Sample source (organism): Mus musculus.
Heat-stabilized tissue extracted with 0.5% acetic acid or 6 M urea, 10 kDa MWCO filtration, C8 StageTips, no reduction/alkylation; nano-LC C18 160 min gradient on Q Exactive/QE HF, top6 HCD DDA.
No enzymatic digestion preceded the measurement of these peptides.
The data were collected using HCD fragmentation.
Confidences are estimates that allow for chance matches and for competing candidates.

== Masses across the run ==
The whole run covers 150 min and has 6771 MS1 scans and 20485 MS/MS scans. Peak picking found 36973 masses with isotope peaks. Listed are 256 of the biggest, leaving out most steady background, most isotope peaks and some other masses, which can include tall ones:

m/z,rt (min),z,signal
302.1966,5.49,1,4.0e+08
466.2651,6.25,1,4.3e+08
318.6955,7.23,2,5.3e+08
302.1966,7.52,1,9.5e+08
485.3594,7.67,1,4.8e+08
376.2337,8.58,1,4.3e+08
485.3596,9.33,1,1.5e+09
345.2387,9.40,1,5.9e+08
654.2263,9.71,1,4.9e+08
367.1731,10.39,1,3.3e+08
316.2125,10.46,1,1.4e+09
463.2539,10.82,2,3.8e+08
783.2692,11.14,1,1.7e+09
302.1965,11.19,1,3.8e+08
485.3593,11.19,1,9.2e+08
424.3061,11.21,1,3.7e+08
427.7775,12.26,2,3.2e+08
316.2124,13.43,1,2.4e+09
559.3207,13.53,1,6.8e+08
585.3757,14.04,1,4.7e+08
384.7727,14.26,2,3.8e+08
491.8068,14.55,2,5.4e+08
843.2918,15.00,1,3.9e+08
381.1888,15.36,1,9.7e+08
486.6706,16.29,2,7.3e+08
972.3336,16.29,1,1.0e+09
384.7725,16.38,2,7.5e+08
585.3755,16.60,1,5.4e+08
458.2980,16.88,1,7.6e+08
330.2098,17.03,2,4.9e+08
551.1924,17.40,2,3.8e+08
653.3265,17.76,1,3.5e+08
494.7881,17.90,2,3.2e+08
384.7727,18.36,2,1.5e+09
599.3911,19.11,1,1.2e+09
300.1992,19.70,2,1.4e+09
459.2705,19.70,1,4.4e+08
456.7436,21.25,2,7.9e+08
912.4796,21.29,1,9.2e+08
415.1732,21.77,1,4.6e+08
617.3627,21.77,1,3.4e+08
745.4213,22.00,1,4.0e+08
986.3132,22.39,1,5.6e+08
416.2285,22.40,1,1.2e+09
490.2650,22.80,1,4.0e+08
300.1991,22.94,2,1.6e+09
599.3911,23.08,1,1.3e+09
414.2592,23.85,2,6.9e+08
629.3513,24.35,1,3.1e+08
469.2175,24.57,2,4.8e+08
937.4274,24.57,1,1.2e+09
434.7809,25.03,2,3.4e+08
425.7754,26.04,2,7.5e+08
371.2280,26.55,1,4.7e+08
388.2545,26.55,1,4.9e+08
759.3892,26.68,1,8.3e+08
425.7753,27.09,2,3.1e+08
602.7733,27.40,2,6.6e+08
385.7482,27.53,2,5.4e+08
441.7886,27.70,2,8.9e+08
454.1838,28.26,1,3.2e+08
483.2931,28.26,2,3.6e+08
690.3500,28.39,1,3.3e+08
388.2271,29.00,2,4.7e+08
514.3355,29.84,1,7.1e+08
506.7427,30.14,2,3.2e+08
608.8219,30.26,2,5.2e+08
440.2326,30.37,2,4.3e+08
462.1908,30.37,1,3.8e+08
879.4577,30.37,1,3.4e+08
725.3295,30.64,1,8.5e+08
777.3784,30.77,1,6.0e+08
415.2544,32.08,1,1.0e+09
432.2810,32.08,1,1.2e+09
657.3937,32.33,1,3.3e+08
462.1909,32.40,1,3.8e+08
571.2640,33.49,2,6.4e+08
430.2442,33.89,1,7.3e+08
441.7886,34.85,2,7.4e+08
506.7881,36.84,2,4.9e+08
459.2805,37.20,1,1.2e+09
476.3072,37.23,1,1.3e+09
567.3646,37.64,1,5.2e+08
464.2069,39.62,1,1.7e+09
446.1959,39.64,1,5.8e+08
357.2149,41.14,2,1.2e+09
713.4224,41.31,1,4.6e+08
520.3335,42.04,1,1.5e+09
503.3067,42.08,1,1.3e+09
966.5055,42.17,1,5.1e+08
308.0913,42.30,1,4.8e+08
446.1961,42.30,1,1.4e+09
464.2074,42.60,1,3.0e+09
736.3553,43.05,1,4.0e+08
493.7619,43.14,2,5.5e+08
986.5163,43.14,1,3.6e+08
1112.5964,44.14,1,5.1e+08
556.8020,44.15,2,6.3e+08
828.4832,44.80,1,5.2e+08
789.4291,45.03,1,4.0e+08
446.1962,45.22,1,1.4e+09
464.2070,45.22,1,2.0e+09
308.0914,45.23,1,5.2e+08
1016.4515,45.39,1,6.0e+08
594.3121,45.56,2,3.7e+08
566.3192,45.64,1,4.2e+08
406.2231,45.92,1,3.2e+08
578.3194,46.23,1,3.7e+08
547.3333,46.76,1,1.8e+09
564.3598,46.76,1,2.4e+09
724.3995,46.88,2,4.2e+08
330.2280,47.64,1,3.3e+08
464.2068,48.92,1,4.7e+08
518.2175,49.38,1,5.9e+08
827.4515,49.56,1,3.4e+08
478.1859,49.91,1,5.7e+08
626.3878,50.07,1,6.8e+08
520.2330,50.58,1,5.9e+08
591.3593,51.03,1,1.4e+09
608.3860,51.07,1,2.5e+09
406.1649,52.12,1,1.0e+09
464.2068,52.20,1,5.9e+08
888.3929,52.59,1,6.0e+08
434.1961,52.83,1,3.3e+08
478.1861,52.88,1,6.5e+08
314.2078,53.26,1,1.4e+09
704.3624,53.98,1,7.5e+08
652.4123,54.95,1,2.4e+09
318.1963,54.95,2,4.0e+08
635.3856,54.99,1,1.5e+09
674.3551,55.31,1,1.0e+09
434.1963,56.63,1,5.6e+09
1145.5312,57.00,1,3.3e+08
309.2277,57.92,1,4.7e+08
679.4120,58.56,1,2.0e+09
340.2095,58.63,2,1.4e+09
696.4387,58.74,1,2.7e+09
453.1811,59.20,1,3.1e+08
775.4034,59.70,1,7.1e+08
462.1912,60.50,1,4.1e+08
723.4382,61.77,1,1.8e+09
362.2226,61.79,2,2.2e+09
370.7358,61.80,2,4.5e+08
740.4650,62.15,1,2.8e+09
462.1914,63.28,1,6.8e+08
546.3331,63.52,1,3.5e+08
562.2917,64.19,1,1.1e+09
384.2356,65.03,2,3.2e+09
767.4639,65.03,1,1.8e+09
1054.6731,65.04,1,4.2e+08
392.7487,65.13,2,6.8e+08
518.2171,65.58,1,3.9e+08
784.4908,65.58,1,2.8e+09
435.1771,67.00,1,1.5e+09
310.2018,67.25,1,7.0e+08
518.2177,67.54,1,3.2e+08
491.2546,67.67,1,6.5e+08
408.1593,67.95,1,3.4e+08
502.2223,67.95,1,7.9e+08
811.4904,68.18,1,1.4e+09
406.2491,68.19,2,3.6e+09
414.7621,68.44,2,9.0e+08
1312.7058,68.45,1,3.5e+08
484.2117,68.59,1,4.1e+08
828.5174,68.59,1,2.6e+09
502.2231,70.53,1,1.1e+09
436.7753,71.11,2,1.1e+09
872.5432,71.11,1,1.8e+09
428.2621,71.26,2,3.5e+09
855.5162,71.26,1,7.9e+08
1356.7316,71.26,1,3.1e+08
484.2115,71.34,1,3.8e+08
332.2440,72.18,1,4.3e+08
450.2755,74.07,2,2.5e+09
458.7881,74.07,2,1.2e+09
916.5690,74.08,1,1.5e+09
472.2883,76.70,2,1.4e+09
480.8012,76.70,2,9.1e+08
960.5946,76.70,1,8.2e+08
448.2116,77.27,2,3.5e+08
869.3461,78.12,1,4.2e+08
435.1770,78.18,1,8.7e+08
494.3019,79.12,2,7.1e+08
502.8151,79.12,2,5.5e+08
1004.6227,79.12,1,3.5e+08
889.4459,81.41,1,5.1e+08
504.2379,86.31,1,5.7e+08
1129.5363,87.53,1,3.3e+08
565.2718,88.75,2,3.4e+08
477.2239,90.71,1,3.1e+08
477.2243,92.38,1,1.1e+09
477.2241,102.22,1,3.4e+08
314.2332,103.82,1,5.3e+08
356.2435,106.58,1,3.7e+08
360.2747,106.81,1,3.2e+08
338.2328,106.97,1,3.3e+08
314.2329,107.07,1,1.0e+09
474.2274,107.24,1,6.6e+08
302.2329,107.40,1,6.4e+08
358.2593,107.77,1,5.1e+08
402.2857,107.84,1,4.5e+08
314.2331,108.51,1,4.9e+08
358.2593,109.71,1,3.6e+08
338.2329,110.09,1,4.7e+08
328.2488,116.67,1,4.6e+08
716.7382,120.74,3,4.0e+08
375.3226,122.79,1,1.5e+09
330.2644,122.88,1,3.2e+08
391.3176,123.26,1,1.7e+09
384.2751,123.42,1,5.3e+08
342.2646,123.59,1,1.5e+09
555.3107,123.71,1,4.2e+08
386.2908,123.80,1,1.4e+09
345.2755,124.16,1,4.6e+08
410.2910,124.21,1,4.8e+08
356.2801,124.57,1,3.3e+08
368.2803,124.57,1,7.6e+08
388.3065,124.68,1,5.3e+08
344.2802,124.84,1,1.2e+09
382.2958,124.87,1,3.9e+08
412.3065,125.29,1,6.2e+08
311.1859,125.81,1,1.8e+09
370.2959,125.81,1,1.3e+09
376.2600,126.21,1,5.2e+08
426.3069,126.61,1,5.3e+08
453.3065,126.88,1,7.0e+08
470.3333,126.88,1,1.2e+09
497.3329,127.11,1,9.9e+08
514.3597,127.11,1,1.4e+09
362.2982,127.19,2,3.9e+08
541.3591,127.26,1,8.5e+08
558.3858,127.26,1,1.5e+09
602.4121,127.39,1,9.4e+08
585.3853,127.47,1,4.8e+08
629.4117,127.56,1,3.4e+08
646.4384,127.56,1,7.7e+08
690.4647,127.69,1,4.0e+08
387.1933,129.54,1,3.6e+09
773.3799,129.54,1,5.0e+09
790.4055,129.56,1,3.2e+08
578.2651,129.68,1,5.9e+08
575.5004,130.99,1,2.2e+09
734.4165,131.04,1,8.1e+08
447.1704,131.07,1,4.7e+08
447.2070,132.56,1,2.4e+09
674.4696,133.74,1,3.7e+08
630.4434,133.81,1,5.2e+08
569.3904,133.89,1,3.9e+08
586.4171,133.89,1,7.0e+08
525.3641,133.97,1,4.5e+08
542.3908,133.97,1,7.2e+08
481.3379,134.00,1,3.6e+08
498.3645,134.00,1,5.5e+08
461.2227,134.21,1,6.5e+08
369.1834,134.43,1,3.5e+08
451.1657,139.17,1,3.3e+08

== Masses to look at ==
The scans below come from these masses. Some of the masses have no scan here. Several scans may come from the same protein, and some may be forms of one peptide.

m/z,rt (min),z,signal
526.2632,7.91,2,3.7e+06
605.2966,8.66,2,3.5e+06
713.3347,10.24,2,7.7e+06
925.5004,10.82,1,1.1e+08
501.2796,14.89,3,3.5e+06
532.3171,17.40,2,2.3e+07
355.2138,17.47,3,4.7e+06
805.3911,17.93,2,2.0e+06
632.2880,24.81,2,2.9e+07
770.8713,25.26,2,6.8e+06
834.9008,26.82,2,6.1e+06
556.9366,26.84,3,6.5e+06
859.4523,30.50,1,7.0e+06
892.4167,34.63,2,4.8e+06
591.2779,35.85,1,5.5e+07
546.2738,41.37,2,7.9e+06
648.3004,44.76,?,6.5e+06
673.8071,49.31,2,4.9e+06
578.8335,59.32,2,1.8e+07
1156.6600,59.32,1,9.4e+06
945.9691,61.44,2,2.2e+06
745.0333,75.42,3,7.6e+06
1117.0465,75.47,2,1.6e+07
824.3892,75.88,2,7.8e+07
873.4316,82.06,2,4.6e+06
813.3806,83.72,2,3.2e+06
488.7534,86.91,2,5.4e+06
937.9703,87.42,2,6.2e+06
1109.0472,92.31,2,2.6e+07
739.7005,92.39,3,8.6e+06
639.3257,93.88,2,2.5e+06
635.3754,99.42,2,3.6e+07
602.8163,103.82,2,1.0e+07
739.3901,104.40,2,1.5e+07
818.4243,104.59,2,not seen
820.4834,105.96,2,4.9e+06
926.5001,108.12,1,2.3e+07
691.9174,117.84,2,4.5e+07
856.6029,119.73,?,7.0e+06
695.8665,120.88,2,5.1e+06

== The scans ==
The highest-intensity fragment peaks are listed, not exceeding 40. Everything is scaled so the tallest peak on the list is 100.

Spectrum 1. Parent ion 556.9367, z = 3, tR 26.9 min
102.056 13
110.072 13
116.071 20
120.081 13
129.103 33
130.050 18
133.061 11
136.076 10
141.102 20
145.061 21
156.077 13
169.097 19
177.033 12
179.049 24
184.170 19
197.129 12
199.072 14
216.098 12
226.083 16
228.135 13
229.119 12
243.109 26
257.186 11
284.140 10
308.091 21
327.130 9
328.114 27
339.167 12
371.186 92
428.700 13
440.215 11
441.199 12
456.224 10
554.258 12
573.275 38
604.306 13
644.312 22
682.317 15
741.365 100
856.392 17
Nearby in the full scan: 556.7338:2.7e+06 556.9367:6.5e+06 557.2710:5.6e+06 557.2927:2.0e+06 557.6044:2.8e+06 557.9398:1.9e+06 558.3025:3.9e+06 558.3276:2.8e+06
Peak labels: 102.056 (immonium E), 110.072 (immonium H), 141.102 (internal PA-CO), 156.077 (y1), 169.097 (internal PA), 199.072 (b2-NH3), 216.098 (b2), 228.135 (internal LN), 229.119 (internal LD), 243.109 (y2), 327.130 (b3-H2O), 328.114 (b3-NH3), 371.186 (y7++), 428.700 (y8++), 440.215 (b4-H2O), 441.199 (b4-NH3), 554.258 (b5-H2O), 573.275 (y5), 644.312 (y6), 682.317 (b6-H2O), 741.365 (y7), 856.392 (y8)
Proposed peptide: QSELNQLDPASSRSH
Conf.: 99%
Other possibilities: none
From: Reticulophagy regulator 3 (Retreg3, Q9CQV4)

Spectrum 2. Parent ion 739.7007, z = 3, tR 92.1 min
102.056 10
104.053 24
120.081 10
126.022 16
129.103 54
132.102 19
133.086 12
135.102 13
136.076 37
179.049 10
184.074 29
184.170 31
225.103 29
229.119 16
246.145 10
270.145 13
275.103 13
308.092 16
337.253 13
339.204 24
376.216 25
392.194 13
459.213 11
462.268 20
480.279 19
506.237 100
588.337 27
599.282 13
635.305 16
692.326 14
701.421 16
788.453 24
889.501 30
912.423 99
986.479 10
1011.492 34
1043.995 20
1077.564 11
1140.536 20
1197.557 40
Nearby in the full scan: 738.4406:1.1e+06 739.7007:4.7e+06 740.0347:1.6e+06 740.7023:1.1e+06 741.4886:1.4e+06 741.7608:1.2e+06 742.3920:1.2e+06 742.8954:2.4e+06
Peak labels: 102.056 (a1), 104.053 (immonium M), 132.102 (y1), 136.076 (immonium Y), 229.119 (y2-NH3), 246.145 (y2), 275.103 (b2-H2O), 506.237 (b4), 588.337 (y5), 599.282 (b11++), 635.305 (internal PPPDVE), 701.421 (y6), 788.453 (y7), 889.501 (y8), 912.423 (b8), 986.479 (b18++), 1011.492 (b9), 1077.564 (y10), 1140.536 (b10), 1197.557 (b11)
Proposed peptide: [Acetyl]-SYGRPPPDVEGMTSLKVDNL
Conf.: 99%
Other possibilities: none
From: Serine/arginine-rich splicing factor 2 (Srsf2, Q62093)

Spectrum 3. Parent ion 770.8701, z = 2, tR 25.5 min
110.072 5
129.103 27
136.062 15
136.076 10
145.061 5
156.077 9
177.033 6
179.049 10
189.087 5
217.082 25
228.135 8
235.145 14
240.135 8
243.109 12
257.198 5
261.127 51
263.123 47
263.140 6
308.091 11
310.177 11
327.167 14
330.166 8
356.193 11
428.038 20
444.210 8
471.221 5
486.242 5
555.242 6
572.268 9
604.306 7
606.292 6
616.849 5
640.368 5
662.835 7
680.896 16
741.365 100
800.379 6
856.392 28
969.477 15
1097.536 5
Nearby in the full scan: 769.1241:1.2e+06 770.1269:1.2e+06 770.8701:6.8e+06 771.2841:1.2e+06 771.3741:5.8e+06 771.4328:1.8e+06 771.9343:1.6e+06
Compared with scan 1, this peptide measures about 128.06 Da lighter. Shared peaks include scan 1's y1, y2, y7 and y8.
Peak labels: 110.072 (immonium H), 156.077 (y1), 189.087 (a2), 217.082 (b2), 228.135 (internal LN), 243.109 (y2), 330.166 (b3), 356.193 (internal LNQ), 444.210 (b4), 471.221 (internal NQLD), 486.242 (y4), 555.242 (b5-NH3), 572.268 (b5), 606.292 (y11++), 662.835 (y12++), 741.365 (y7), 800.379 (b7), 856.392 (y8), 969.477 (y9), 1097.536 (y10)
Proposed peptide: SELNQLDPASSRSH
Conf.: 99%
Other possibilities: none
From: Reticulophagy regulator 3 (Retreg3, Q9CQV4)

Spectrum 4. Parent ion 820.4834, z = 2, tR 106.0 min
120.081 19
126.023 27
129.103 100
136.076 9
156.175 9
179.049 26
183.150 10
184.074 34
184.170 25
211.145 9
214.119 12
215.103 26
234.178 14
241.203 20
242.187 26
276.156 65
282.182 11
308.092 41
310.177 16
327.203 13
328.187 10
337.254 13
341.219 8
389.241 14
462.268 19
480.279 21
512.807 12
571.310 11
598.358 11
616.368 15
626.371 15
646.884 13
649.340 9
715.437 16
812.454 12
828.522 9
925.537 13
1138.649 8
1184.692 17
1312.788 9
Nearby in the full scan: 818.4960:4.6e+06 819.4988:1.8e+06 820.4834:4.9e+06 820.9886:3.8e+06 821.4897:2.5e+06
Peak labels: 215.103 (b2), 276.156 (y2), 310.177 (b3-H2O), 327.203 (internal IVN), 328.187 (b3), 341.219 (internal NLL), 389.241 (y3), 512.807 (b9++), 571.310 (b5), 598.358 (y5-H2O), 616.368 (y5), 626.371 (b11++), 715.437 (y6), 812.454 (b7), 828.522 (y7), 925.537 (b8), 1138.649 (b10), 1184.692 (y10), 1312.788 (y11)
Proposed peptide: [Acetyl]-ATLKDQLIVNLLKE
Conf.: 99%
Other possibilities: none
From: L-lactate dehydrogenase A chain (Ldha, P06151)

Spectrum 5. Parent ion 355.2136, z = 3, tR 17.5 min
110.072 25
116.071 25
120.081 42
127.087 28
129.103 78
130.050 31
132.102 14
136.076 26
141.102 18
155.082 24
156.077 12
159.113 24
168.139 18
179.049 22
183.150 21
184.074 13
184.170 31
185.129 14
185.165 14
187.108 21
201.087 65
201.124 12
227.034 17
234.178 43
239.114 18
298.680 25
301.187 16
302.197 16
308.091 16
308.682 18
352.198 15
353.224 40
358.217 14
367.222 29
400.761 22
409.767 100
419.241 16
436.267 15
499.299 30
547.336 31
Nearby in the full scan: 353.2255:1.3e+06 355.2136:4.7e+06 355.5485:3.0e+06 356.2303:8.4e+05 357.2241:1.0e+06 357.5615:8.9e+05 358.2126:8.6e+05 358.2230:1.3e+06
Peak labels: 136.076 (immonium Y), 201.087 (y2-NH3), 308.682 (b5-H2O++), 358.217 (b6-H2O++), 367.222 (b6++), 419.241 (b3), 547.336 (b4)
Proposed peptide: RVYKSVIQA
Conf.: 90%
Other possibilities: none
From: Reticulon-3 (Rtn3, Q9ES97)

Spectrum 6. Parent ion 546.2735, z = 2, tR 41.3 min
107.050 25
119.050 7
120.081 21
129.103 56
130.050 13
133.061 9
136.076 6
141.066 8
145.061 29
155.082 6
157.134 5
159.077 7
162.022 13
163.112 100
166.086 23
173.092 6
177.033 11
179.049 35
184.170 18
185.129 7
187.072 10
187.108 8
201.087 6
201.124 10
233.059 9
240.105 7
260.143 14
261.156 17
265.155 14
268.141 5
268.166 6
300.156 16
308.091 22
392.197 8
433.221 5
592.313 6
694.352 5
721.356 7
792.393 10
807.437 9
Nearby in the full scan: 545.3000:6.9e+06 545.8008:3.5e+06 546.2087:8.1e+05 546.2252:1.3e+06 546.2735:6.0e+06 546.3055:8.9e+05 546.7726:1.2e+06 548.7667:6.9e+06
Peak labels: 133.061 (y1), 159.077 (a2), 187.072 (b2), 261.156 (y2), 300.156 (b3), 392.197 (y3), 592.313 (y5), 721.356 (y6), 792.393 (y7)
Proposed peptide: ADLAESIMKN
Conf.: 90%
Other possibilities: none
From: L-lactate dehydrogenase A chain (Ldha, P06151)

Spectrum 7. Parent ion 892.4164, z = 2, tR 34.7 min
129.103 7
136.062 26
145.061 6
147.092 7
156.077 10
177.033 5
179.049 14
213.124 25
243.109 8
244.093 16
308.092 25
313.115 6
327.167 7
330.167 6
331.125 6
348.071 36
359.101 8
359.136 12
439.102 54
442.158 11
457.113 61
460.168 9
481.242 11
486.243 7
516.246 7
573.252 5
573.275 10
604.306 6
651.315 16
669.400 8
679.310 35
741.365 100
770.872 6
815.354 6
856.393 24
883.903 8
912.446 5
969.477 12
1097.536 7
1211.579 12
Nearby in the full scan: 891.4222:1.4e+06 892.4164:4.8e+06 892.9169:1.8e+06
Compared with scan 1, this peptide measures about 115.03 Da heavier. Shared peaks include scan 1's y1, y2, y5, y7 and y8. Shifted by that mass: scan 1's b2 to 331.125 (b3 here).
Peak labels: 156.077 (y1), 243.109 (y2), 244.093 (b2), 313.115 (b3-H2O), 330.167 (internal SEL), 331.125 (b3), 442.158 (b4-H2O), 460.168 (b4), 486.243 (y4), 573.252 (b5), 573.275 (y5), 741.365 (y7), 770.872 (y14++), 815.354 (b7), 856.393 (y8), 883.903 (prec-NH3++), 969.477 (y9), 1097.536 (y10), 1211.579 (y11)
Proposed peptide: DQSELNQLDPASSRSH
Conf.: 99%
Other possibilities: none
From: Reticulophagy regulator 3 (Retreg3, Q9CQV4)

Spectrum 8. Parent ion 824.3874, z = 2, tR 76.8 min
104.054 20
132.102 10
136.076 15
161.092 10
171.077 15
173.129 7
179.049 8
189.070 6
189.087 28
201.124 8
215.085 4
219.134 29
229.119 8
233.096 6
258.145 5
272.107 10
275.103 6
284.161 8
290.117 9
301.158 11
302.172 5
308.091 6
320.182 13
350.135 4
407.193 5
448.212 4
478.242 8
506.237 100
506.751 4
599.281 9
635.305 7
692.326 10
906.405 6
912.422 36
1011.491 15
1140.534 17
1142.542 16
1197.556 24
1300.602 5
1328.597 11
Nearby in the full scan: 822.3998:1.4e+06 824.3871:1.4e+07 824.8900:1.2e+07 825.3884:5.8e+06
Against scan 2, the neutral mass is about 569.32 Da lighter. The peaks in common include scan 2's b4, b8, b9, b10, b11, b11++ and y1. Shifted by that mass: scan 2's y7 to 219.134 (y2 here), y8 to 320.182 (y3 here).
Peak labels: 104.054 (immonium M), 132.102 (y1), 136.076 (immonium Y), 161.092 (internal TS-CO), 171.077 (internal TS-H2O), 189.070 (internal GM), 189.087 (internal TS), 201.124 (y2-H2O), 215.085 (internal MT-H2O), 219.134 (y2), 229.119 (internal VE), 233.096 (internal MT), 272.107 (internal GMT-H2O), 275.103 (b2-H2O), 290.117 (internal GMT), 302.172 (y3-H2O), 320.182 (y3), 350.135 (b3), 407.193 (internal PPPD), 478.242 (a4), 506.237 (b4), 599.281 (b11++), 635.305 (internal PPPDVE), 912.422 (b8), 1011.491 (b9), 1140.534 (b10), 1142.542 (y11), 1197.556 (b11), 1300.602 (a12), 1328.597 (b12)
Proposed peptide: [Acetyl]-SYGRPPPDVEGMTSL
Conf.: 99%
Other possibilities: none
From: Serine/arginine-rich splicing factor 2 (Srsf2, Q62093)

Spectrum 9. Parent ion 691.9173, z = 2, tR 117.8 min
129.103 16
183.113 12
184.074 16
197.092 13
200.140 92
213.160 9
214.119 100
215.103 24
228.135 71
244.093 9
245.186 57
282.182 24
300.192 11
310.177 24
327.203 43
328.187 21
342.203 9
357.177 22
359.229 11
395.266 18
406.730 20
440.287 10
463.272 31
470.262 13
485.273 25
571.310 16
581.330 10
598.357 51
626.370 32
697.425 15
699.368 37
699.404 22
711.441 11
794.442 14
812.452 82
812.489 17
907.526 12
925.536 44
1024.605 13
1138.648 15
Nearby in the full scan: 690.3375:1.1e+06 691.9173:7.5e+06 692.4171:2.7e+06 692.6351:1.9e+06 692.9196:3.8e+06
Compared with scan 4, this peptide measures about 257.13 Da lighter. The peaks in common include scan 4's b2, b3, b5, b7, b8, b10 and b11++. Moved by the same mass: scan 4's y5 to 359.229 (y3 here).
Peak labels: 197.092 (b2-H2O), 200.140 (internal NL-CO), 213.160 (internal IV), 214.119 (internal VN), 215.103 (b2), 228.135 (internal NL), 244.093 (internal DQ), 245.186 (y2), 300.192 (a3), 310.177 (b3-H2O), 327.203 (internal IVN), 328.187 (b3), 342.203 (y3-NH3), 357.177 (internal DQL), 359.229 (y3), 406.730 (b7++), 440.287 (y4-H2O), 463.272 (b8++), 470.262 (internal DQLI), 485.273 (internal LKDQ), 571.310 (b5), 626.370 (b11++), 699.368 (b6), 794.442 (b7-H2O), 812.452 (b7), 907.526 (b8-H2O), 925.536 (b8), 1024.605 (b9), 1138.648 (b10)
Proposed peptide: [Acetyl]-ATLKDQLIVNLL
Conf.: 99%
Other possibilities: none
From: L-lactate dehydrogenase A chain (Ldha, P06151)

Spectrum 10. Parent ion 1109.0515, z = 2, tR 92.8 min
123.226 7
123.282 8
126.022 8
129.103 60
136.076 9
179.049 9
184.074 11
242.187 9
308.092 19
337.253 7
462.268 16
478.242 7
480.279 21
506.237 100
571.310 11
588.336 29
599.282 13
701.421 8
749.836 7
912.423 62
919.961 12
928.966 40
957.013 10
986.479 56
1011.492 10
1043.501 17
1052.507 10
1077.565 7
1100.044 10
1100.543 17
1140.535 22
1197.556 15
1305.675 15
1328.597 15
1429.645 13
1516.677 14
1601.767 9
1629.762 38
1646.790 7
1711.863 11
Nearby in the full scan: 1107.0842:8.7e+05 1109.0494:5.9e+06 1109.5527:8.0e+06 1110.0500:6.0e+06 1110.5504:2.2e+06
The same neutral mass as scan 2, in a different charge state. Shared peaks include scan 2's b9, b10, b11, b11++, b18++, y5, y6 and y10.
Peak labels: 136.076 (immonium Y), 242.187 (internal LK), 478.242 (a4), 506.237 (b4), 571.310 (y5-NH3), 588.336 (y5), 599.282 (b11++), 701.421 (y6), 749.836 (b14-H2O++), 912.423 (b8), 919.961 (b17-H2O++), 928.966 (b17++), 986.479 (b18++), 1011.492 (b9), 1043.501 (b19++), 1077.565 (y10), 1100.044 (prec-H2O++), 1100.543 (prec-NH3++), 1140.535 (b10), 1197.556 (b11), 1305.675 (y12), 1328.597 (b12), 1429.645 (b13), 1516.677 (b14), 1601.767 (a15), 1629.762 (b15), 1711.863 (y16)
Proposed peptide: [Acetyl]-SYGRPPPDVEGMTSLKVDNL
Conf.: 99%
Other possibilities: none
From: Serine/arginine-rich splicing factor 2 (Srsf2, Q62093)

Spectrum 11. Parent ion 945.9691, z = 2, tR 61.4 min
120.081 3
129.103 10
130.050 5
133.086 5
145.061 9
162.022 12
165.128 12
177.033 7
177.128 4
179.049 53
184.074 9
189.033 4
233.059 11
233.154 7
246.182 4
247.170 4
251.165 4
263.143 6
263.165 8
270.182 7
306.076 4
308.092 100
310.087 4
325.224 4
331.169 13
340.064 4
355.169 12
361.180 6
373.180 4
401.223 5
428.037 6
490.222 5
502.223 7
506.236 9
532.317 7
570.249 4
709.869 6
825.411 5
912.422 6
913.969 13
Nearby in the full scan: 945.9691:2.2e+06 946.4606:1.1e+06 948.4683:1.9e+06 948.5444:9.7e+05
Peak labels: 130.050 (b1), 246.182 (y2), 506.236 (b4), 912.422 (b8), 913.969 (prec-CH4SO++)
Proposed peptide: [Acetyl]-SYGRPPPDVEGM[Oxidation]TSLKV
Conf.: 90%
Other possibilities: none
From: Serine/arginine-rich splicing factor 2 (Srsf2, Q62093)

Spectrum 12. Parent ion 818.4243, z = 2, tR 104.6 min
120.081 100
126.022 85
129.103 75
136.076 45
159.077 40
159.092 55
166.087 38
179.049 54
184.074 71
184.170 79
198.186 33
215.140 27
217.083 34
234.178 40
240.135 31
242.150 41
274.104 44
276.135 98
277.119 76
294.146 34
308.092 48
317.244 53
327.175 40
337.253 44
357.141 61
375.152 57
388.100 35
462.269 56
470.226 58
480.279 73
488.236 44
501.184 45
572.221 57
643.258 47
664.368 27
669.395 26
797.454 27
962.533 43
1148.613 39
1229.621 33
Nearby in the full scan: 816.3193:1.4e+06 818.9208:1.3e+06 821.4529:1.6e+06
Peak labels: 120.081 (immonium F), 159.077 (b2), 159.092 (immonium W), 166.087 (y1), 274.104 (b3), 276.135 (y2-H2O), 277.119 (y2-NH3), 294.146 (y2), 357.141 (b4-H2O), 375.152 (b4), 470.226 (b5-H2O), 488.236 (b5), 664.368 (y5), 962.533 (y8), 1148.613 (y9), 1229.621 (b11)
Proposed peptide: SADTLWGIQKELQF
Conf.: 99%
Other possibilities: none
From: L-lactate dehydrogenase A chain (Ldha, P06151)

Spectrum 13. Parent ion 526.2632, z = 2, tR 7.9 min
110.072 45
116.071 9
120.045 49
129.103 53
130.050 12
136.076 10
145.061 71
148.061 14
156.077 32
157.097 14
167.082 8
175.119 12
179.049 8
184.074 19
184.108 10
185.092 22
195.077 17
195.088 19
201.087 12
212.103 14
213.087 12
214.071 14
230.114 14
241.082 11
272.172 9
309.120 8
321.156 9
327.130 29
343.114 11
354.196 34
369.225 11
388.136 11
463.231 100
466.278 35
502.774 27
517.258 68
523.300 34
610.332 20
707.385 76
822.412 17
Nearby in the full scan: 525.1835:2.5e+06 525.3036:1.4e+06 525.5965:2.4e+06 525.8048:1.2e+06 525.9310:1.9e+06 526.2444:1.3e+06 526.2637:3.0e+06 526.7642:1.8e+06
Peak labels: 175.119 (y1), 212.103 (b2-H2O), 213.087 (b2-NH3), 230.114 (b2), 272.172 (y2), 327.130 (b3-H2O), 354.196 (y7++), 369.225 (y3), 466.278 (y4), 517.258 (prec-H2O++), 523.300 (y5), 610.332 (y6), 707.385 (y7), 822.412 (y8)
Proposed peptide: QTDPSGPPPR
Conf.: 99%
Other possibilities: none
From: Reticulophagy regulator 3 (Retreg3, Q9CQV4)

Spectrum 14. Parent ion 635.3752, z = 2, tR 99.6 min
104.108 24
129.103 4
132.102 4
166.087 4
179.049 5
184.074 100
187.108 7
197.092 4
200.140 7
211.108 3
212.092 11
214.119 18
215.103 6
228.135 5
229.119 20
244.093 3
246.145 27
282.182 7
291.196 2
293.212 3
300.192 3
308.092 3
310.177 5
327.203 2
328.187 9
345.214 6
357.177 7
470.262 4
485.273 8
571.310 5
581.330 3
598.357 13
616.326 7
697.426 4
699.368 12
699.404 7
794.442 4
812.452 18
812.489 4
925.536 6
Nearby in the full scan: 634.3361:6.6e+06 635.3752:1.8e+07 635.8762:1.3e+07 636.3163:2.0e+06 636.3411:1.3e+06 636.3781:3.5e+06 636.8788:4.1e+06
Relative to scan 9, the neutral mass is about 113.08 Da lighter. Recurring here: scan 9's b2, b3, b5, b6, b7 and b8. Moved by the same mass: that scan's y2 to 132.102 (y1 here), y3 to 246.145 (y2 here).
Peak labels: 132.102 (y1), 187.108 (a2), 197.092 (b2-H2O), 215.103 (b2), 228.135 (y2-H2O), 229.119 (y2-NH3), 246.145 (y2), 300.192 (a3), 310.177 (b3-H2O), 327.203 (y3-H2O), 328.187 (b3), 345.214 (y3), 357.177 (internal DQL), 470.262 (internal DQLI), 485.273 (internal LKDQ), 571.310 (b5), 699.368 (b6), 794.442 (b7-H2O), 812.452 (b7), 925.536 (b8)
Proposed peptide: [Acetyl]-ATLKDQLIVNL
Conf.: 99%
Other possibilities: none
From: L-lactate dehydrogenase A chain (Ldha, P06151)

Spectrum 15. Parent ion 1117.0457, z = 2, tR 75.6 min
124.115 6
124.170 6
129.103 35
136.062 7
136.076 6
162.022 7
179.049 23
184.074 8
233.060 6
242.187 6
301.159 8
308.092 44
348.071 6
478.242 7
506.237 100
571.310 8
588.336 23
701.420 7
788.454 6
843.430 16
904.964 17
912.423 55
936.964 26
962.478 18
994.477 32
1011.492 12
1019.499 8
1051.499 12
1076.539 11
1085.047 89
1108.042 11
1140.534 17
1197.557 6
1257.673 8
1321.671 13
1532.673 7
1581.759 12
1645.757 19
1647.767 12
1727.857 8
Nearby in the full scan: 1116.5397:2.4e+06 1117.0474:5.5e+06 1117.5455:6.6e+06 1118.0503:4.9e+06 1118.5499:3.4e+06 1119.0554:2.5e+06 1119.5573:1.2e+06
Relative to scan 10, the neutral mass is about 15.99 Da heavier. The peaks in common include that scan's b4, b8, b9, b10, b11, y5 and y6. Moved by the same mass, divided by the ion's charge: scan 10's b14 to 1532.673, b15 to 1645.757, b17++ to 936.964, b18++ to 994.477, b19++ to 1051.499.
Peak labels: 136.076 (immonium Y), 242.187 (internal LK), 478.242 (a4), 506.237 (b4), 571.310 (y5-NH3), 588.336 (y5), 701.420 (y6), 788.454 (y7), 912.423 (b8), 936.964 (b17++), 962.478 (y18-NH3++), 994.477 (b18++), 1011.492 (b9), 1051.499 (b19++), 1076.539 (y10-NH3), 1085.047 (prec-CH4SO++), 1108.042 (prec-H2O++), 1140.534 (b10), 1197.557 (b11), 1257.673 (y12-CH4SO), 1321.671 (y12), 1532.673 (b14), 1581.759 (b15-CH4SO), 1645.757 (b15), 1727.857 (y16)
Proposed peptide: [Acetyl]-SYGRPPPDVEGM[Oxidation]TSLKVDNL
Conf.: 99%
Other possibilities: none
From: Serine/arginine-rich splicing factor 2 (Srsf2, Q62093)

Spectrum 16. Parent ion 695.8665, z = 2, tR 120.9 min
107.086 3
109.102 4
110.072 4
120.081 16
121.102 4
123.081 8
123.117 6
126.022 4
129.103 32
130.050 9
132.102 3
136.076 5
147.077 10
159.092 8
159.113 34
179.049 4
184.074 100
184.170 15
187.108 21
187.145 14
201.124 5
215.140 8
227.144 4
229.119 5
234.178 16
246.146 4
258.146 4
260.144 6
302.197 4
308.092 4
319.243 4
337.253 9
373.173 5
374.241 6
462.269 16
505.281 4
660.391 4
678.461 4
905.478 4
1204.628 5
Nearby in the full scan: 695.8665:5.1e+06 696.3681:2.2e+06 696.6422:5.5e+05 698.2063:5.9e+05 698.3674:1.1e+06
Peak labels: 132.102 (y1), 159.113 (a2), 187.108 (b2), 229.119 (y2-NH3), 246.146 (y2), 258.146 (b3), 373.173 (b4), 374.241 (y3), 505.281 (y4), 905.478 (y8), 1204.628 (y11)
Proposed peptide: SVADLAESIMKNL
Conf.: 99%
Other possibilities: none
From: L-lactate dehydrogenase A chain (Ldha, P06151)

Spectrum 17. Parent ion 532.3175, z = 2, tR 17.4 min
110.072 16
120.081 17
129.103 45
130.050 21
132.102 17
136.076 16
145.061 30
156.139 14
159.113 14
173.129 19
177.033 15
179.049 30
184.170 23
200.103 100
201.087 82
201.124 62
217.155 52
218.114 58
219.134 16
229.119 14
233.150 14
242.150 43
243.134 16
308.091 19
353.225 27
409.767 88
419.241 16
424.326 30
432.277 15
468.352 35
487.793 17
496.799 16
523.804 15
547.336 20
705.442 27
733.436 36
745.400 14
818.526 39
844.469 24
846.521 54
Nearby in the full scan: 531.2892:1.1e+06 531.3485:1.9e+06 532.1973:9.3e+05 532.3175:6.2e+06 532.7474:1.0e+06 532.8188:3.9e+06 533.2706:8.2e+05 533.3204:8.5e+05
Peak labels: 136.076 (immonium Y), 200.103 (y2-H2O), 201.087 (y2-NH3), 218.114 (y2), 419.241 (b3), 487.793 (b8++), 523.804 (prec-NH3++), 547.336 (b4), 705.442 (a6), 733.436 (b6), 818.526 (a7), 846.521 (b7)
Proposed peptide: RVYKSVIQA
Conf.: 99%
Other possibilities: none
From: Reticulon-3 (Rtn3, Q9ES97)

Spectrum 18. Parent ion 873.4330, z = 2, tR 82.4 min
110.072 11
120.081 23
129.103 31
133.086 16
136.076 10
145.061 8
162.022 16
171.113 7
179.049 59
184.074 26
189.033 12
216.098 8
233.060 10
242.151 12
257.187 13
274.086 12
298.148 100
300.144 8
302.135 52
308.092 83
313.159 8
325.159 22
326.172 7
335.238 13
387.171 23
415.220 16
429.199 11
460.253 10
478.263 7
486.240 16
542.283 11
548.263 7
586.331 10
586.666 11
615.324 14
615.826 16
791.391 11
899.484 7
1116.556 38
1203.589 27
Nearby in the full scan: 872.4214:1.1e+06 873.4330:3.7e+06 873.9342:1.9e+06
Peak labels: 302.135 (b3), 415.220 (b4), 791.391 (y7), 1116.556 (y10), 1203.589 (y11)
Proposed peptide: SDVLQSPLDSTARDEL
Conf.: 90%
Other possibilities: none
From: Procollagen galactosyltransferase 1 (Colgalt1, Q8K297)

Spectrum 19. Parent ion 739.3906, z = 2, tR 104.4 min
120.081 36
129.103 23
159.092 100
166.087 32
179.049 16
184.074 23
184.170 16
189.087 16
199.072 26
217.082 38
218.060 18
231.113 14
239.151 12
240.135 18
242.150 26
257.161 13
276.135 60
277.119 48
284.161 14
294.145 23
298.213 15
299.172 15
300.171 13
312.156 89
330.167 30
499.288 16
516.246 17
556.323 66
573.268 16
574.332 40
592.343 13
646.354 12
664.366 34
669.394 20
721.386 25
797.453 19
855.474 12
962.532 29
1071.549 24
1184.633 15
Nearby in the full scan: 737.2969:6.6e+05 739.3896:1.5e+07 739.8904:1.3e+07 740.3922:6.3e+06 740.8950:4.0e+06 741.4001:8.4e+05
Relative to scan 12, the neutral mass is about 158.07 Da lighter. Recurring here: scan 12's y1, y2, y5 and y8. Shifted by that mass: scan 12's b4 to 217.082 (b2 here), b5 to 330.167 (b3 here), b11 to 1071.549 (b9 here).
Peak labels: 120.081 (immonium F), 159.092 (immonium W), 166.087 (y1), 189.087 (a2), 199.072 (b2-H2O), 217.082 (b2), 242.150 (internal IQ), 257.161 (internal QK), 276.135 (y2-H2O), 277.119 (y2-NH3), 294.145 (y2), 299.172 (internal GIQ), 300.171 (internal LW), 312.156 (b3-H2O), 330.167 (b3), 499.288 (internal IQKE), 516.246 (b4), 573.268 (b5), 646.354 (y5-H2O), 664.366 (y5), 962.532 (y8), 1071.549 (b9), 1184.633 (b10)
Proposed peptide: DTLWGIQKELQF
Conf.: 99%
Other possibilities: none
From: L-lactate dehydrogenase A chain (Ldha, P06151)

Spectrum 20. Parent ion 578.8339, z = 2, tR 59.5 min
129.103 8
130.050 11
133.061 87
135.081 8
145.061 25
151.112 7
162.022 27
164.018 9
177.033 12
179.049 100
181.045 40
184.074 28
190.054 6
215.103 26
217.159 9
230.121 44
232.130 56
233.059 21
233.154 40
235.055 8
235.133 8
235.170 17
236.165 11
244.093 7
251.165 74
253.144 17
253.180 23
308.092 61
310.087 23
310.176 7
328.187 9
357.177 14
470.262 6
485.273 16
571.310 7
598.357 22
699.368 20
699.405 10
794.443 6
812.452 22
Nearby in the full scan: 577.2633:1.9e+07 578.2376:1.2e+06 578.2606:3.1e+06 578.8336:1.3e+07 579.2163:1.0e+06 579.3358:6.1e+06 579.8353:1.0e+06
Relative to scan 14, the neutral mass is about 113.08 Da lighter. Recurring here: that scan's b2, b3, b5, b6 and b7. Shifted by that mass: that scan's y2 to 133.061 (y1 here), y3 to 232.130 (y2 here).
Peak labels: 133.061 (y1), 215.103 (b2), 232.130 (y2), 310.176 (b3-H2O), 328.187 (b3), 357.177 (internal DQL), 470.262 (internal DQLI), 485.273 (internal LKDQ), 571.310 (b5), 699.368 (b6), 794.443 (b7-H2O), 812.452 (b7)
Proposed peptide: [Acetyl]-ATLKDQLIVN
Conf.: 99%
Other possibilities: none
From: L-lactate dehydrogenase A chain (Ldha, P06151)

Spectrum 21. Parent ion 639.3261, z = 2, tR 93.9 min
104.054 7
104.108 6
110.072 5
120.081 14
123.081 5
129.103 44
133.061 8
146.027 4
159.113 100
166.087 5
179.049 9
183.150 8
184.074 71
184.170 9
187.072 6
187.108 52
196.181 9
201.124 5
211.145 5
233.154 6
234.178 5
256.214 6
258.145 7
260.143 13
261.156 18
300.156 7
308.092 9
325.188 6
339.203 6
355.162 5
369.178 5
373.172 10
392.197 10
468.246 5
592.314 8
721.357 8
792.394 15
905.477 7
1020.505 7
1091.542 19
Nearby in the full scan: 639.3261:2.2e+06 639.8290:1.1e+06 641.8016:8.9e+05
Relative to scan 16, the neutral mass is about 113.08 Da lighter. The peaks in common include that scan's b2, b3 and b4. Moved by the same mass: that scan's y2 to 133.061 (y1 here), y3 to 261.156 (y2 here), y4 to 392.197 (y3 here), y8 to 792.394 (y7 here), y11 to 1091.542 (y10 here).
Peak labels: 104.054 (immonium M), 133.061 (y1), 159.113 (a2), 187.072 (internal AD), 187.108 (b2), 201.124 (internal SI), 258.145 (b3), 260.143 (internal MK), 261.156 (y2), 300.156 (internal ADL), 355.162 (b4-H2O), 373.172 (b4), 392.197 (y3), 468.246 (b5-H2O), 592.314 (y5), 721.357 (y6), 792.394 (y7), 905.477 (y8), 1020.505 (y9), 1091.542 (y10)
Proposed peptide: SVADLAESIMKN
Conf.: 99%
Other possibilities: none
From: L-lactate dehydrogenase A chain (Ldha, P06151)

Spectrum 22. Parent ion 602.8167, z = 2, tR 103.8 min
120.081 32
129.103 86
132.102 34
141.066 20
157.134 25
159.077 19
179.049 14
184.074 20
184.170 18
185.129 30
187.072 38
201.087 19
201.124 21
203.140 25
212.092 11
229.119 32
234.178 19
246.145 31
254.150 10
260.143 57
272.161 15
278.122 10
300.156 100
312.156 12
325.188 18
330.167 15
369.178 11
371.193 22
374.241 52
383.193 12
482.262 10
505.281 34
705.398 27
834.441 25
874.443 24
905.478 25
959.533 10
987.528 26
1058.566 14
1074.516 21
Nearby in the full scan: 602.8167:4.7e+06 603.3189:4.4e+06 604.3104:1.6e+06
Compared with scan 6, the neutral mass is about 113.09 Da heavier. The peaks in common include that scan's b2 and b3. Shifted by that mass: scan 6's y1 to 246.145 (y2 here), y2 to 374.241 (y3 here), y3 to 505.281 (y4 here), y5 to 705.398 (y6 here), y6 to 834.441 (y7 here).
Peak labels: 132.102 (y1), 157.134 (internal LA-CO), 159.077 (a2), 185.129 (internal LA), 187.072 (b2), 201.087 (internal AE), 201.124 (internal SI), 229.119 (y2-NH3), 246.145 (y2), 260.143 (internal MK), 272.161 (a3), 300.156 (b3), 312.156 (internal ESI-H2O), 330.167 (internal ESI), 371.193 (b4), 374.241 (y3), 505.281 (y4), 705.398 (y6), 834.441 (y7), 905.478 (y8)
Proposed peptide: ADLAESIMKNL
Conf.: 99%
Other possibilities: none
From: L-lactate dehydrogenase A chain (Ldha, P06151)

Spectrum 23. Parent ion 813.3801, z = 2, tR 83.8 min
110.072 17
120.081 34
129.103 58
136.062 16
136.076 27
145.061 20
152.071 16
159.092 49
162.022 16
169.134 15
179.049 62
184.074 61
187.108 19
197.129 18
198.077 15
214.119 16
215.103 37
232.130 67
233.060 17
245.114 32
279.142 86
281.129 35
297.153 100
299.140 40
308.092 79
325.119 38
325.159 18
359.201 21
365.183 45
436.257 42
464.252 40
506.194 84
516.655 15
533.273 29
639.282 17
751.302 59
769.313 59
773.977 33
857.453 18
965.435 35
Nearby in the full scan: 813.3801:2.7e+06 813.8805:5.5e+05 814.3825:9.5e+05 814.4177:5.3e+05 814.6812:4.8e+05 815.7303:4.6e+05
Peak labels: 110.072 (immonium H), 159.092 (immonium W), 214.119 (y2-H2O), 215.103 (y2-NH3), 232.130 (y2), 639.282 (b13-H2O++), 751.302 (b8-H2O), 769.313 (b8), 857.453 (y8), 965.435 (b10)
Proposed peptide: GEHGDSSVPVWSGVNV
Conf.: 60%
Other possibilities: none
From: L-lactate dehydrogenase A chain (Ldha, P06151), if the peptide is right

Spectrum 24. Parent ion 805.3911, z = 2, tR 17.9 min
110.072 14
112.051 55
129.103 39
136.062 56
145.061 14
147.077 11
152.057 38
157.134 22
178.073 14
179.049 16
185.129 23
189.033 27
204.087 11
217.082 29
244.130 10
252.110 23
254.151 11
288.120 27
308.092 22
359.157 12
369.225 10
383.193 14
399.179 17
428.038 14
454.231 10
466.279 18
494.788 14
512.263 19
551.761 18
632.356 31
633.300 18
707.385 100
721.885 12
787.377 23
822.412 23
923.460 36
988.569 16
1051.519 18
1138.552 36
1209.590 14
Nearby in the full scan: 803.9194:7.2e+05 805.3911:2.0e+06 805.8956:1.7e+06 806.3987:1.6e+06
Relative to scan 13, the neutral mass is about 558.26 Da heavier. The peaks in common include that scan's y3, y4, y7 and y8.
Peak labels: 157.134 (a2), 185.129 (b2), 254.151 (b3-H2O), 288.120 (internal SEA), 369.225 (y3), 383.193 (b4-H2O), 454.231 (b5-H2O), 466.279 (y4), 707.385 (y7), 822.412 (y8), 923.460 (y9), 1051.519 (y10), 1138.552 (y11), 1209.590 (y12)
Proposed peptide: ALSEASQTDPSGPPPR
Conf.: 90%
Other possibilities: none
From: Reticulophagy regulator 3 (Retreg3, Q9CQV4)

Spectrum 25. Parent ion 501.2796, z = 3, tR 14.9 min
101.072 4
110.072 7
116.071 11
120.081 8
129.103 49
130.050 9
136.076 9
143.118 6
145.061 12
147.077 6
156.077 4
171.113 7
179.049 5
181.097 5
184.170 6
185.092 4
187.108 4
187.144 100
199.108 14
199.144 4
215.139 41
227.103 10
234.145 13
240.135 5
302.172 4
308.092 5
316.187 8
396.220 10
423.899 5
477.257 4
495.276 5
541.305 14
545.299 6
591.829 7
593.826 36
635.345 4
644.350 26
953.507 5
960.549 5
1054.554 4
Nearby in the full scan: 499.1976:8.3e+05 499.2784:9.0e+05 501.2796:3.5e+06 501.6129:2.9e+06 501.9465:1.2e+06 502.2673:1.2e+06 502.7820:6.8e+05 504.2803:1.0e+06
Peak labels: 171.113 (internal TP-CO), 181.097 (internal TP-H2O), 187.144 (a2), 199.108 (internal TP), 215.139 (b2), 227.103 (internal PE), 234.145 (y2), 316.187 (b3), 396.220 (y10+++), 495.276 (prec-H2O+++), 545.299 (y9++), 593.826 (y10++), 635.345 (y11-H2O++), 644.350 (y11++), 960.549 (y8)
Proposed peptide: TLTPEEEARLKKS
Conf.: 90%
Other possibilities: none
From: L-lactate dehydrogenase A chain (Ldha, P06151)

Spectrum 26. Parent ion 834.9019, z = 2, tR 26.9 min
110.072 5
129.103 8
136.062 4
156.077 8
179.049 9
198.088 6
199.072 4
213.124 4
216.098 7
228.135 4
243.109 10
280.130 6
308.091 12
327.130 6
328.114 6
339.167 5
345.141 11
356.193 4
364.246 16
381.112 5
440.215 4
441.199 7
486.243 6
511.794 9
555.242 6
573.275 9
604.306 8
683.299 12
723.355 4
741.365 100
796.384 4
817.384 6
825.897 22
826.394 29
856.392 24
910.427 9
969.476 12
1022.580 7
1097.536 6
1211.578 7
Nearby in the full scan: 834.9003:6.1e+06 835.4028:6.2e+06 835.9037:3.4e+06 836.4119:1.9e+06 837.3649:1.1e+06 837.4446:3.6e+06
The same neutral mass as scan 1, at another charge and at about the same time. The peaks in common include that scan's b2, y1, y2, y5, y7 and y8.
Peak labels: 110.072 (immonium H), 156.077 (y1), 198.088 (b2-H2O), 199.072 (b2-NH3), 216.098 (b2), 228.135 (internal LN), 243.109 (y2), 327.130 (b3-H2O), 328.114 (b3-NH3), 345.141 (b3), 356.193 (internal LNQ), 440.215 (b4-H2O), 441.199 (b4-NH3), 486.243 (y4), 555.242 (b5-NH3), 573.275 (y5), 683.299 (b6-NH3), 723.355 (y7-H2O), 741.365 (y7), 796.384 (b7-NH3), 825.897 (prec-H2O++), 826.394 (prec-NH3++), 856.392 (y8), 910.427 (b8-H2O), 969.476 (y9), 1097.536 (y10), 1211.578 (y11)
Proposed peptide: QSELNQLDPASSRSH
Conf.: 99%
Other possibilities: none
From: Reticulophagy regulator 3 (Retreg3, Q9CQV4)

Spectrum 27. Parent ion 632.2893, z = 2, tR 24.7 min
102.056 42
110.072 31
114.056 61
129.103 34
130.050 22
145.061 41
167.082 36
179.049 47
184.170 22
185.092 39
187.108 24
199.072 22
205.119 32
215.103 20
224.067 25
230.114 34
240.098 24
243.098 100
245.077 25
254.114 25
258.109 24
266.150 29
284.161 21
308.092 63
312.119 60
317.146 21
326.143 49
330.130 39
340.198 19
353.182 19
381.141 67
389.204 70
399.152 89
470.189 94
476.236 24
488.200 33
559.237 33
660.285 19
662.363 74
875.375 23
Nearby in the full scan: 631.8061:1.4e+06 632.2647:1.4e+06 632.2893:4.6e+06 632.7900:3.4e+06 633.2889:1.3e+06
Peak labels: 102.056 (immonium E), 114.056 (b1), 167.082 (internal SP-H2O), 185.092 (internal SP), 187.108 (y2-H2O), 205.119 (y2), 215.103 (a2), 230.114 (internal TQ), 243.098 (b2), 266.150 (internal PSV-H2O), 284.161 (internal PSV), 312.119 (b3-H2O), 317.146 (internal TQS), 330.130 (b3), 389.204 (y4), 399.152 (b4-H2O), 470.189 (b5-H2O), 476.236 (y5), 488.200 (b5), 559.237 (b6), 660.285 (b7), 875.375 (b9)
Proposed peptide: [Acetyl]-AESSAATQSPSVS
Conf.: 99%
Other possibilities: none
From: Reticulon-3 (Rtn3, Q9ES97)

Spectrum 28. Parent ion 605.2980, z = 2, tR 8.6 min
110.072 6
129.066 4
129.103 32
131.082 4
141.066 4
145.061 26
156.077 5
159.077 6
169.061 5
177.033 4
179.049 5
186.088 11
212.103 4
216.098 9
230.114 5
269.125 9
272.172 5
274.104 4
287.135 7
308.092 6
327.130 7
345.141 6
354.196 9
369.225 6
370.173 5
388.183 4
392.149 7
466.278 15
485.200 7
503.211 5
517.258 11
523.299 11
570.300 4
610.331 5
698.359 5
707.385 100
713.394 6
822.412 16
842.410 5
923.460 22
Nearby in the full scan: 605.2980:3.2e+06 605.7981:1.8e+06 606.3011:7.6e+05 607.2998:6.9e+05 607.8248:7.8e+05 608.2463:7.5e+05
Against scan 13, this peptide measures about 158.07 Da heavier. Recurring here: that scan's y2, y3, y4, y5, y6, y7, y7++ and y8. Moved by the same mass: scan 13's b2 to 388.183 (b4 here).
Peak labels: 131.082 (a2), 141.066 (b2-H2O), 145.061 (internal SG), 159.077 (b2), 212.103 (internal QT-H2O), 216.098 (internal SQ), 230.114 (internal QT), 269.125 (b3-H2O), 272.172 (y2), 287.135 (b3), 327.130 (internal QTD-H2O), 345.141 (internal QTD), 354.196 (y7++), 369.225 (y3), 370.173 (b4-H2O), 388.183 (b4), 466.278 (y4), 485.200 (b5-H2O), 503.211 (b5), 517.258 (y10-H2O++), 523.299 (y5), 610.331 (y6), 707.385 (y7), 822.412 (y8), 923.460 (y9)
Proposed peptide: ASQTDPSGPPPR
Conf.: 99%
Other possibilities: none
From: Reticulophagy regulator 3 (Retreg3, Q9CQV4)

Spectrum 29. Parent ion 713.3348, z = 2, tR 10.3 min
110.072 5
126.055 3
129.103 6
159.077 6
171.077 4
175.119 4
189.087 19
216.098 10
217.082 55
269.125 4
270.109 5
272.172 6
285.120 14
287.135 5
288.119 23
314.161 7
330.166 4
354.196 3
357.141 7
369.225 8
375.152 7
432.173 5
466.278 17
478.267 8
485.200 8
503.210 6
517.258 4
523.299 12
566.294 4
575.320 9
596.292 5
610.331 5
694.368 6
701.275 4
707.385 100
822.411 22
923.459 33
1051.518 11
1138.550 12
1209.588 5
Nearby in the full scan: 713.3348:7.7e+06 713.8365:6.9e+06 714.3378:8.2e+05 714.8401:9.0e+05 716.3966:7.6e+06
Against scan 24, this peptide measures about 184.11 Da lighter. The peaks in common include scan 24's y3, y4, y7, y8, y9, y10, y11 and y12.
Peak labels: 159.077 (internal AS), 175.119 (y1), 189.087 (a2), 216.098 (internal SQ), 217.082 (b2), 269.125 (internal ASQ-H2O), 270.109 (b3-H2O), 272.172 (y2), 287.135 (internal ASQ), 288.119 (b3), 354.196 (y7++), 357.141 (b4-H2O), 369.225 (y3), 375.152 (b4), 432.173 (internal SQTD), 466.278 (y4), 485.200 (b5-H2O), 503.210 (b5), 517.258 (y10-H2O++), 523.299 (y5), 596.292 (y12-H2O++), 610.331 (y6), 701.275 (b7-H2O), 707.385 (y7), 822.411 (y8), 923.459 (y9), 1051.518 (y10), 1138.550 (y11), 1209.588 (y12)
Proposed peptide: SEASQTDPSGPPPR
Conf.: 99%
Other possibilities: none
From: Reticulophagy regulator 3 (Retreg3, Q9CQV4)

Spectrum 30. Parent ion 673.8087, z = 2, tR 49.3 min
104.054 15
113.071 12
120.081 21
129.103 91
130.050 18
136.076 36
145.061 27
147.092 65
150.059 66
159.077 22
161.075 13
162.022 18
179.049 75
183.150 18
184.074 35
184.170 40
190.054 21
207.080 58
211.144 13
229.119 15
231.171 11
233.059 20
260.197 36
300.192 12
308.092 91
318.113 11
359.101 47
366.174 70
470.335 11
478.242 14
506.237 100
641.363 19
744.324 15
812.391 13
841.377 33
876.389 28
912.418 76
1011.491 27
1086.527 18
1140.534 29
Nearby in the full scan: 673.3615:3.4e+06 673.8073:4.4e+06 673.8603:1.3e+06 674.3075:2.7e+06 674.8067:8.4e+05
Relative to scan 8, the neutral mass is about 301.16 Da lighter. The peaks in common include scan 8's b4, b8, b9 and b10. Shifted by that mass: that scan's y11 to 841.377 (y8 here).
Peak labels: 104.054 (immonium M), 130.050 (b1), 136.076 (immonium Y), 150.059 (y1), 207.080 (y2), 318.113 (y3-H2O), 478.242 (a4), 506.237 (b4), 744.324 (y7), 841.377 (y8), 912.418 (b8), 1011.491 (b9), 1140.534 (b10)
Proposed peptide: [Acetyl]-SYGRPPPDVEGM
Conf.: 99%
Other possibilities: none
From: Serine/arginine-rich splicing factor 2 (Srsf2, Q62093)

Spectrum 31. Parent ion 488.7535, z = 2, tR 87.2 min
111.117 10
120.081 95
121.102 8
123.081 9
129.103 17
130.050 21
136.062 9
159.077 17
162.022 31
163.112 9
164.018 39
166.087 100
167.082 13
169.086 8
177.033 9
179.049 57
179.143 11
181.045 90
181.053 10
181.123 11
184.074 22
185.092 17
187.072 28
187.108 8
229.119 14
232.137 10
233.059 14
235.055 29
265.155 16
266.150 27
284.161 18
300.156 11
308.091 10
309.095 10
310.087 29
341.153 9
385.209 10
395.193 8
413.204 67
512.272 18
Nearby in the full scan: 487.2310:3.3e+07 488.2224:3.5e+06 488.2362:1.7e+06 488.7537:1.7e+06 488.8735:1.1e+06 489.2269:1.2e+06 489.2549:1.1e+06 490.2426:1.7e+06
Peak labels: no ion series assigned
Proposed peptide: no reliable match

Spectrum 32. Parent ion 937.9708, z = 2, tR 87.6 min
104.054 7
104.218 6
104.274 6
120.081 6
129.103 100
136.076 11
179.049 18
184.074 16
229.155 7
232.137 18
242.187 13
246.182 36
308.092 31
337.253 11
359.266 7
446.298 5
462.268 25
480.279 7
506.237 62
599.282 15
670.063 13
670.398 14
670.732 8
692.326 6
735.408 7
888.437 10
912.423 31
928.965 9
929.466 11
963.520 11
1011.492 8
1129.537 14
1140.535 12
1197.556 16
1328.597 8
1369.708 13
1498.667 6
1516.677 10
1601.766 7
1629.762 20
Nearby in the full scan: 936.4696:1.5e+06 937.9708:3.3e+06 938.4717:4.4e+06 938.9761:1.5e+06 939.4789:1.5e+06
Relative to scan 11, the neutral mass is about 16.00 Da lighter. Recurring here: that scan's b4, b8 and y2.
Peak labels: 104.054 (immonium M), 136.076 (immonium Y), 229.155 (y2-NH3), 242.187 (internal LK), 246.182 (y2), 359.266 (y3), 446.298 (y4), 506.237 (b4), 599.282 (b11++), 735.408 (y7), 912.423 (b8), 928.965 (prec-H2O++), 929.466 (prec-NH3++), 963.520 (y9), 1011.492 (b9), 1140.535 (b10), 1197.556 (b11), 1328.597 (b12), 1369.708 (y13), 1498.667 (b14-H2O), 1516.677 (b14), 1601.766 (a15), 1629.762 (b15)
Proposed peptide: [Acetyl]-SYGRPPPDVEGMTSLKV
Conf.: 99%
Other possibilities: none
From: Serine/arginine-rich splicing factor 2 (Srsf2, Q62093)

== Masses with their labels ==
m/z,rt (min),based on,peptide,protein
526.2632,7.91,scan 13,QTDPSGPPPR,Retreg3
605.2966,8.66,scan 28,ASQTDPSGPPPR,Retreg3
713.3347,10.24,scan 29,SEASQTDPSGPPPR,Retreg3
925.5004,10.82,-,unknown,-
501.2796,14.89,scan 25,TLTPEEEARLKKS,Ldha
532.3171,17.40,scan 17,RVYKSVIQA,Rtn3
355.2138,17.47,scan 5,RVYKSVIQA,Rtn3
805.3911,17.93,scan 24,ALSEASQTDPSGPPPR,Retreg3
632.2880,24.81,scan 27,[Acetyl]-AESSAATQSPSVS,Rtn3
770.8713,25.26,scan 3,SELNQLDPASSRSH,Retreg3
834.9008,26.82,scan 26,QSELNQLDPASSRSH,Retreg3
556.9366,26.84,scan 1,QSELNQLDPASSRSH,Retreg3
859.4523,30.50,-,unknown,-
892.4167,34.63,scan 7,DQSELNQLDPASSRSH,Retreg3
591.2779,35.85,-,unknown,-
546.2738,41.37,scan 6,ADLAESIMKN,Ldha
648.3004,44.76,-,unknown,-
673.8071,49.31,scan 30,[Acetyl]-SYGRPPPDVEGM,Srsf2
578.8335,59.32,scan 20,[Acetyl]-ATLKDQLIVN,Ldha
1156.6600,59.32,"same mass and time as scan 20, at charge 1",[Acetyl]-ATLKDQLIVN,Ldha
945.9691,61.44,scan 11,[Acetyl]-SYGRPPPDVEGM[Oxidation]TSLKV,Srsf2
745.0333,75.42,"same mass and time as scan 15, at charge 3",[Acetyl]-SYGRPPPDVEGM[Oxidation]TSLKVDNL,Srsf2
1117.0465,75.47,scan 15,[Acetyl]-SYGRPPPDVEGM[Oxidation]TSLKVDNL,Srsf2
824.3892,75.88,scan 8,[Acetyl]-SYGRPPPDVEGMTSL,Srsf2
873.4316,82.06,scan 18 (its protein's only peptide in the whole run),SDVLQSPLDSTARDEL,Colgalt1 (rests on one peptide)
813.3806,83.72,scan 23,GEHGDSSVPVWSGVNV (uncertain),"Ldha, if the peptide is right"
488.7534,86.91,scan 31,unknown,-
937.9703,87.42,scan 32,[Acetyl]-SYGRPPPDVEGMTSLKV,Srsf2
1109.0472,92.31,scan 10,[Acetyl]-SYGRPPPDVEGMTSLKVDNL,Srsf2
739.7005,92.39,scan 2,[Acetyl]-SYGRPPPDVEGMTSLKVDNL,Srsf2
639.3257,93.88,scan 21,SVADLAESIMKN,Ldha
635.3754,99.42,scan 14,[Acetyl]-ATLKDQLIVNL,Ldha
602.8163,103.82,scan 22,ADLAESIMKNL,Ldha
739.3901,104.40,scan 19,DTLWGIQKELQF,Ldha
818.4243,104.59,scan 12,SADTLWGIQKELQF,Ldha
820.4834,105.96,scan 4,[Acetyl]-ATLKDQLIVNLLKE,Ldha
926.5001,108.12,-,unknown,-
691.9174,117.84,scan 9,[Acetyl]-ATLKDQLIVNLL,Ldha
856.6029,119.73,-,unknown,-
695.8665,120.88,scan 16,SVADLAESIMKNL,Ldha

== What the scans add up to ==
- Scans 1, 3, 7, 13, 24, 26, 28 and 29: 7 peptides of Reticulophagy regulator 3 (Retreg3, Q9CQV4). These scans cover residues 409-424 and 451-466 of its 466 residues.
- Scans 2, 8, 10, 11, 15, 30 and 32: 4 peptides of Serine/arginine-rich splicing factor 2 (Srsf2, Q62093). These scans cover residues 2-21 of its 221 residues.
- Scans 4, 6, 9, 12, 14, 16, 19, 20, 21, 22 and 25: 11 peptides of L-lactate dehydrogenase A chain (Ldha, P06151). These scans cover residues 2-15, 255-267 and 307-332 of its 332 residues. Scan 23 may belong here too.
- Scans 5, 17 and 27: 2 peptides of Reticulon-3 (Rtn3, Q9ES97). These scans cover residues 2-14 and 826-834 of its 964 residues.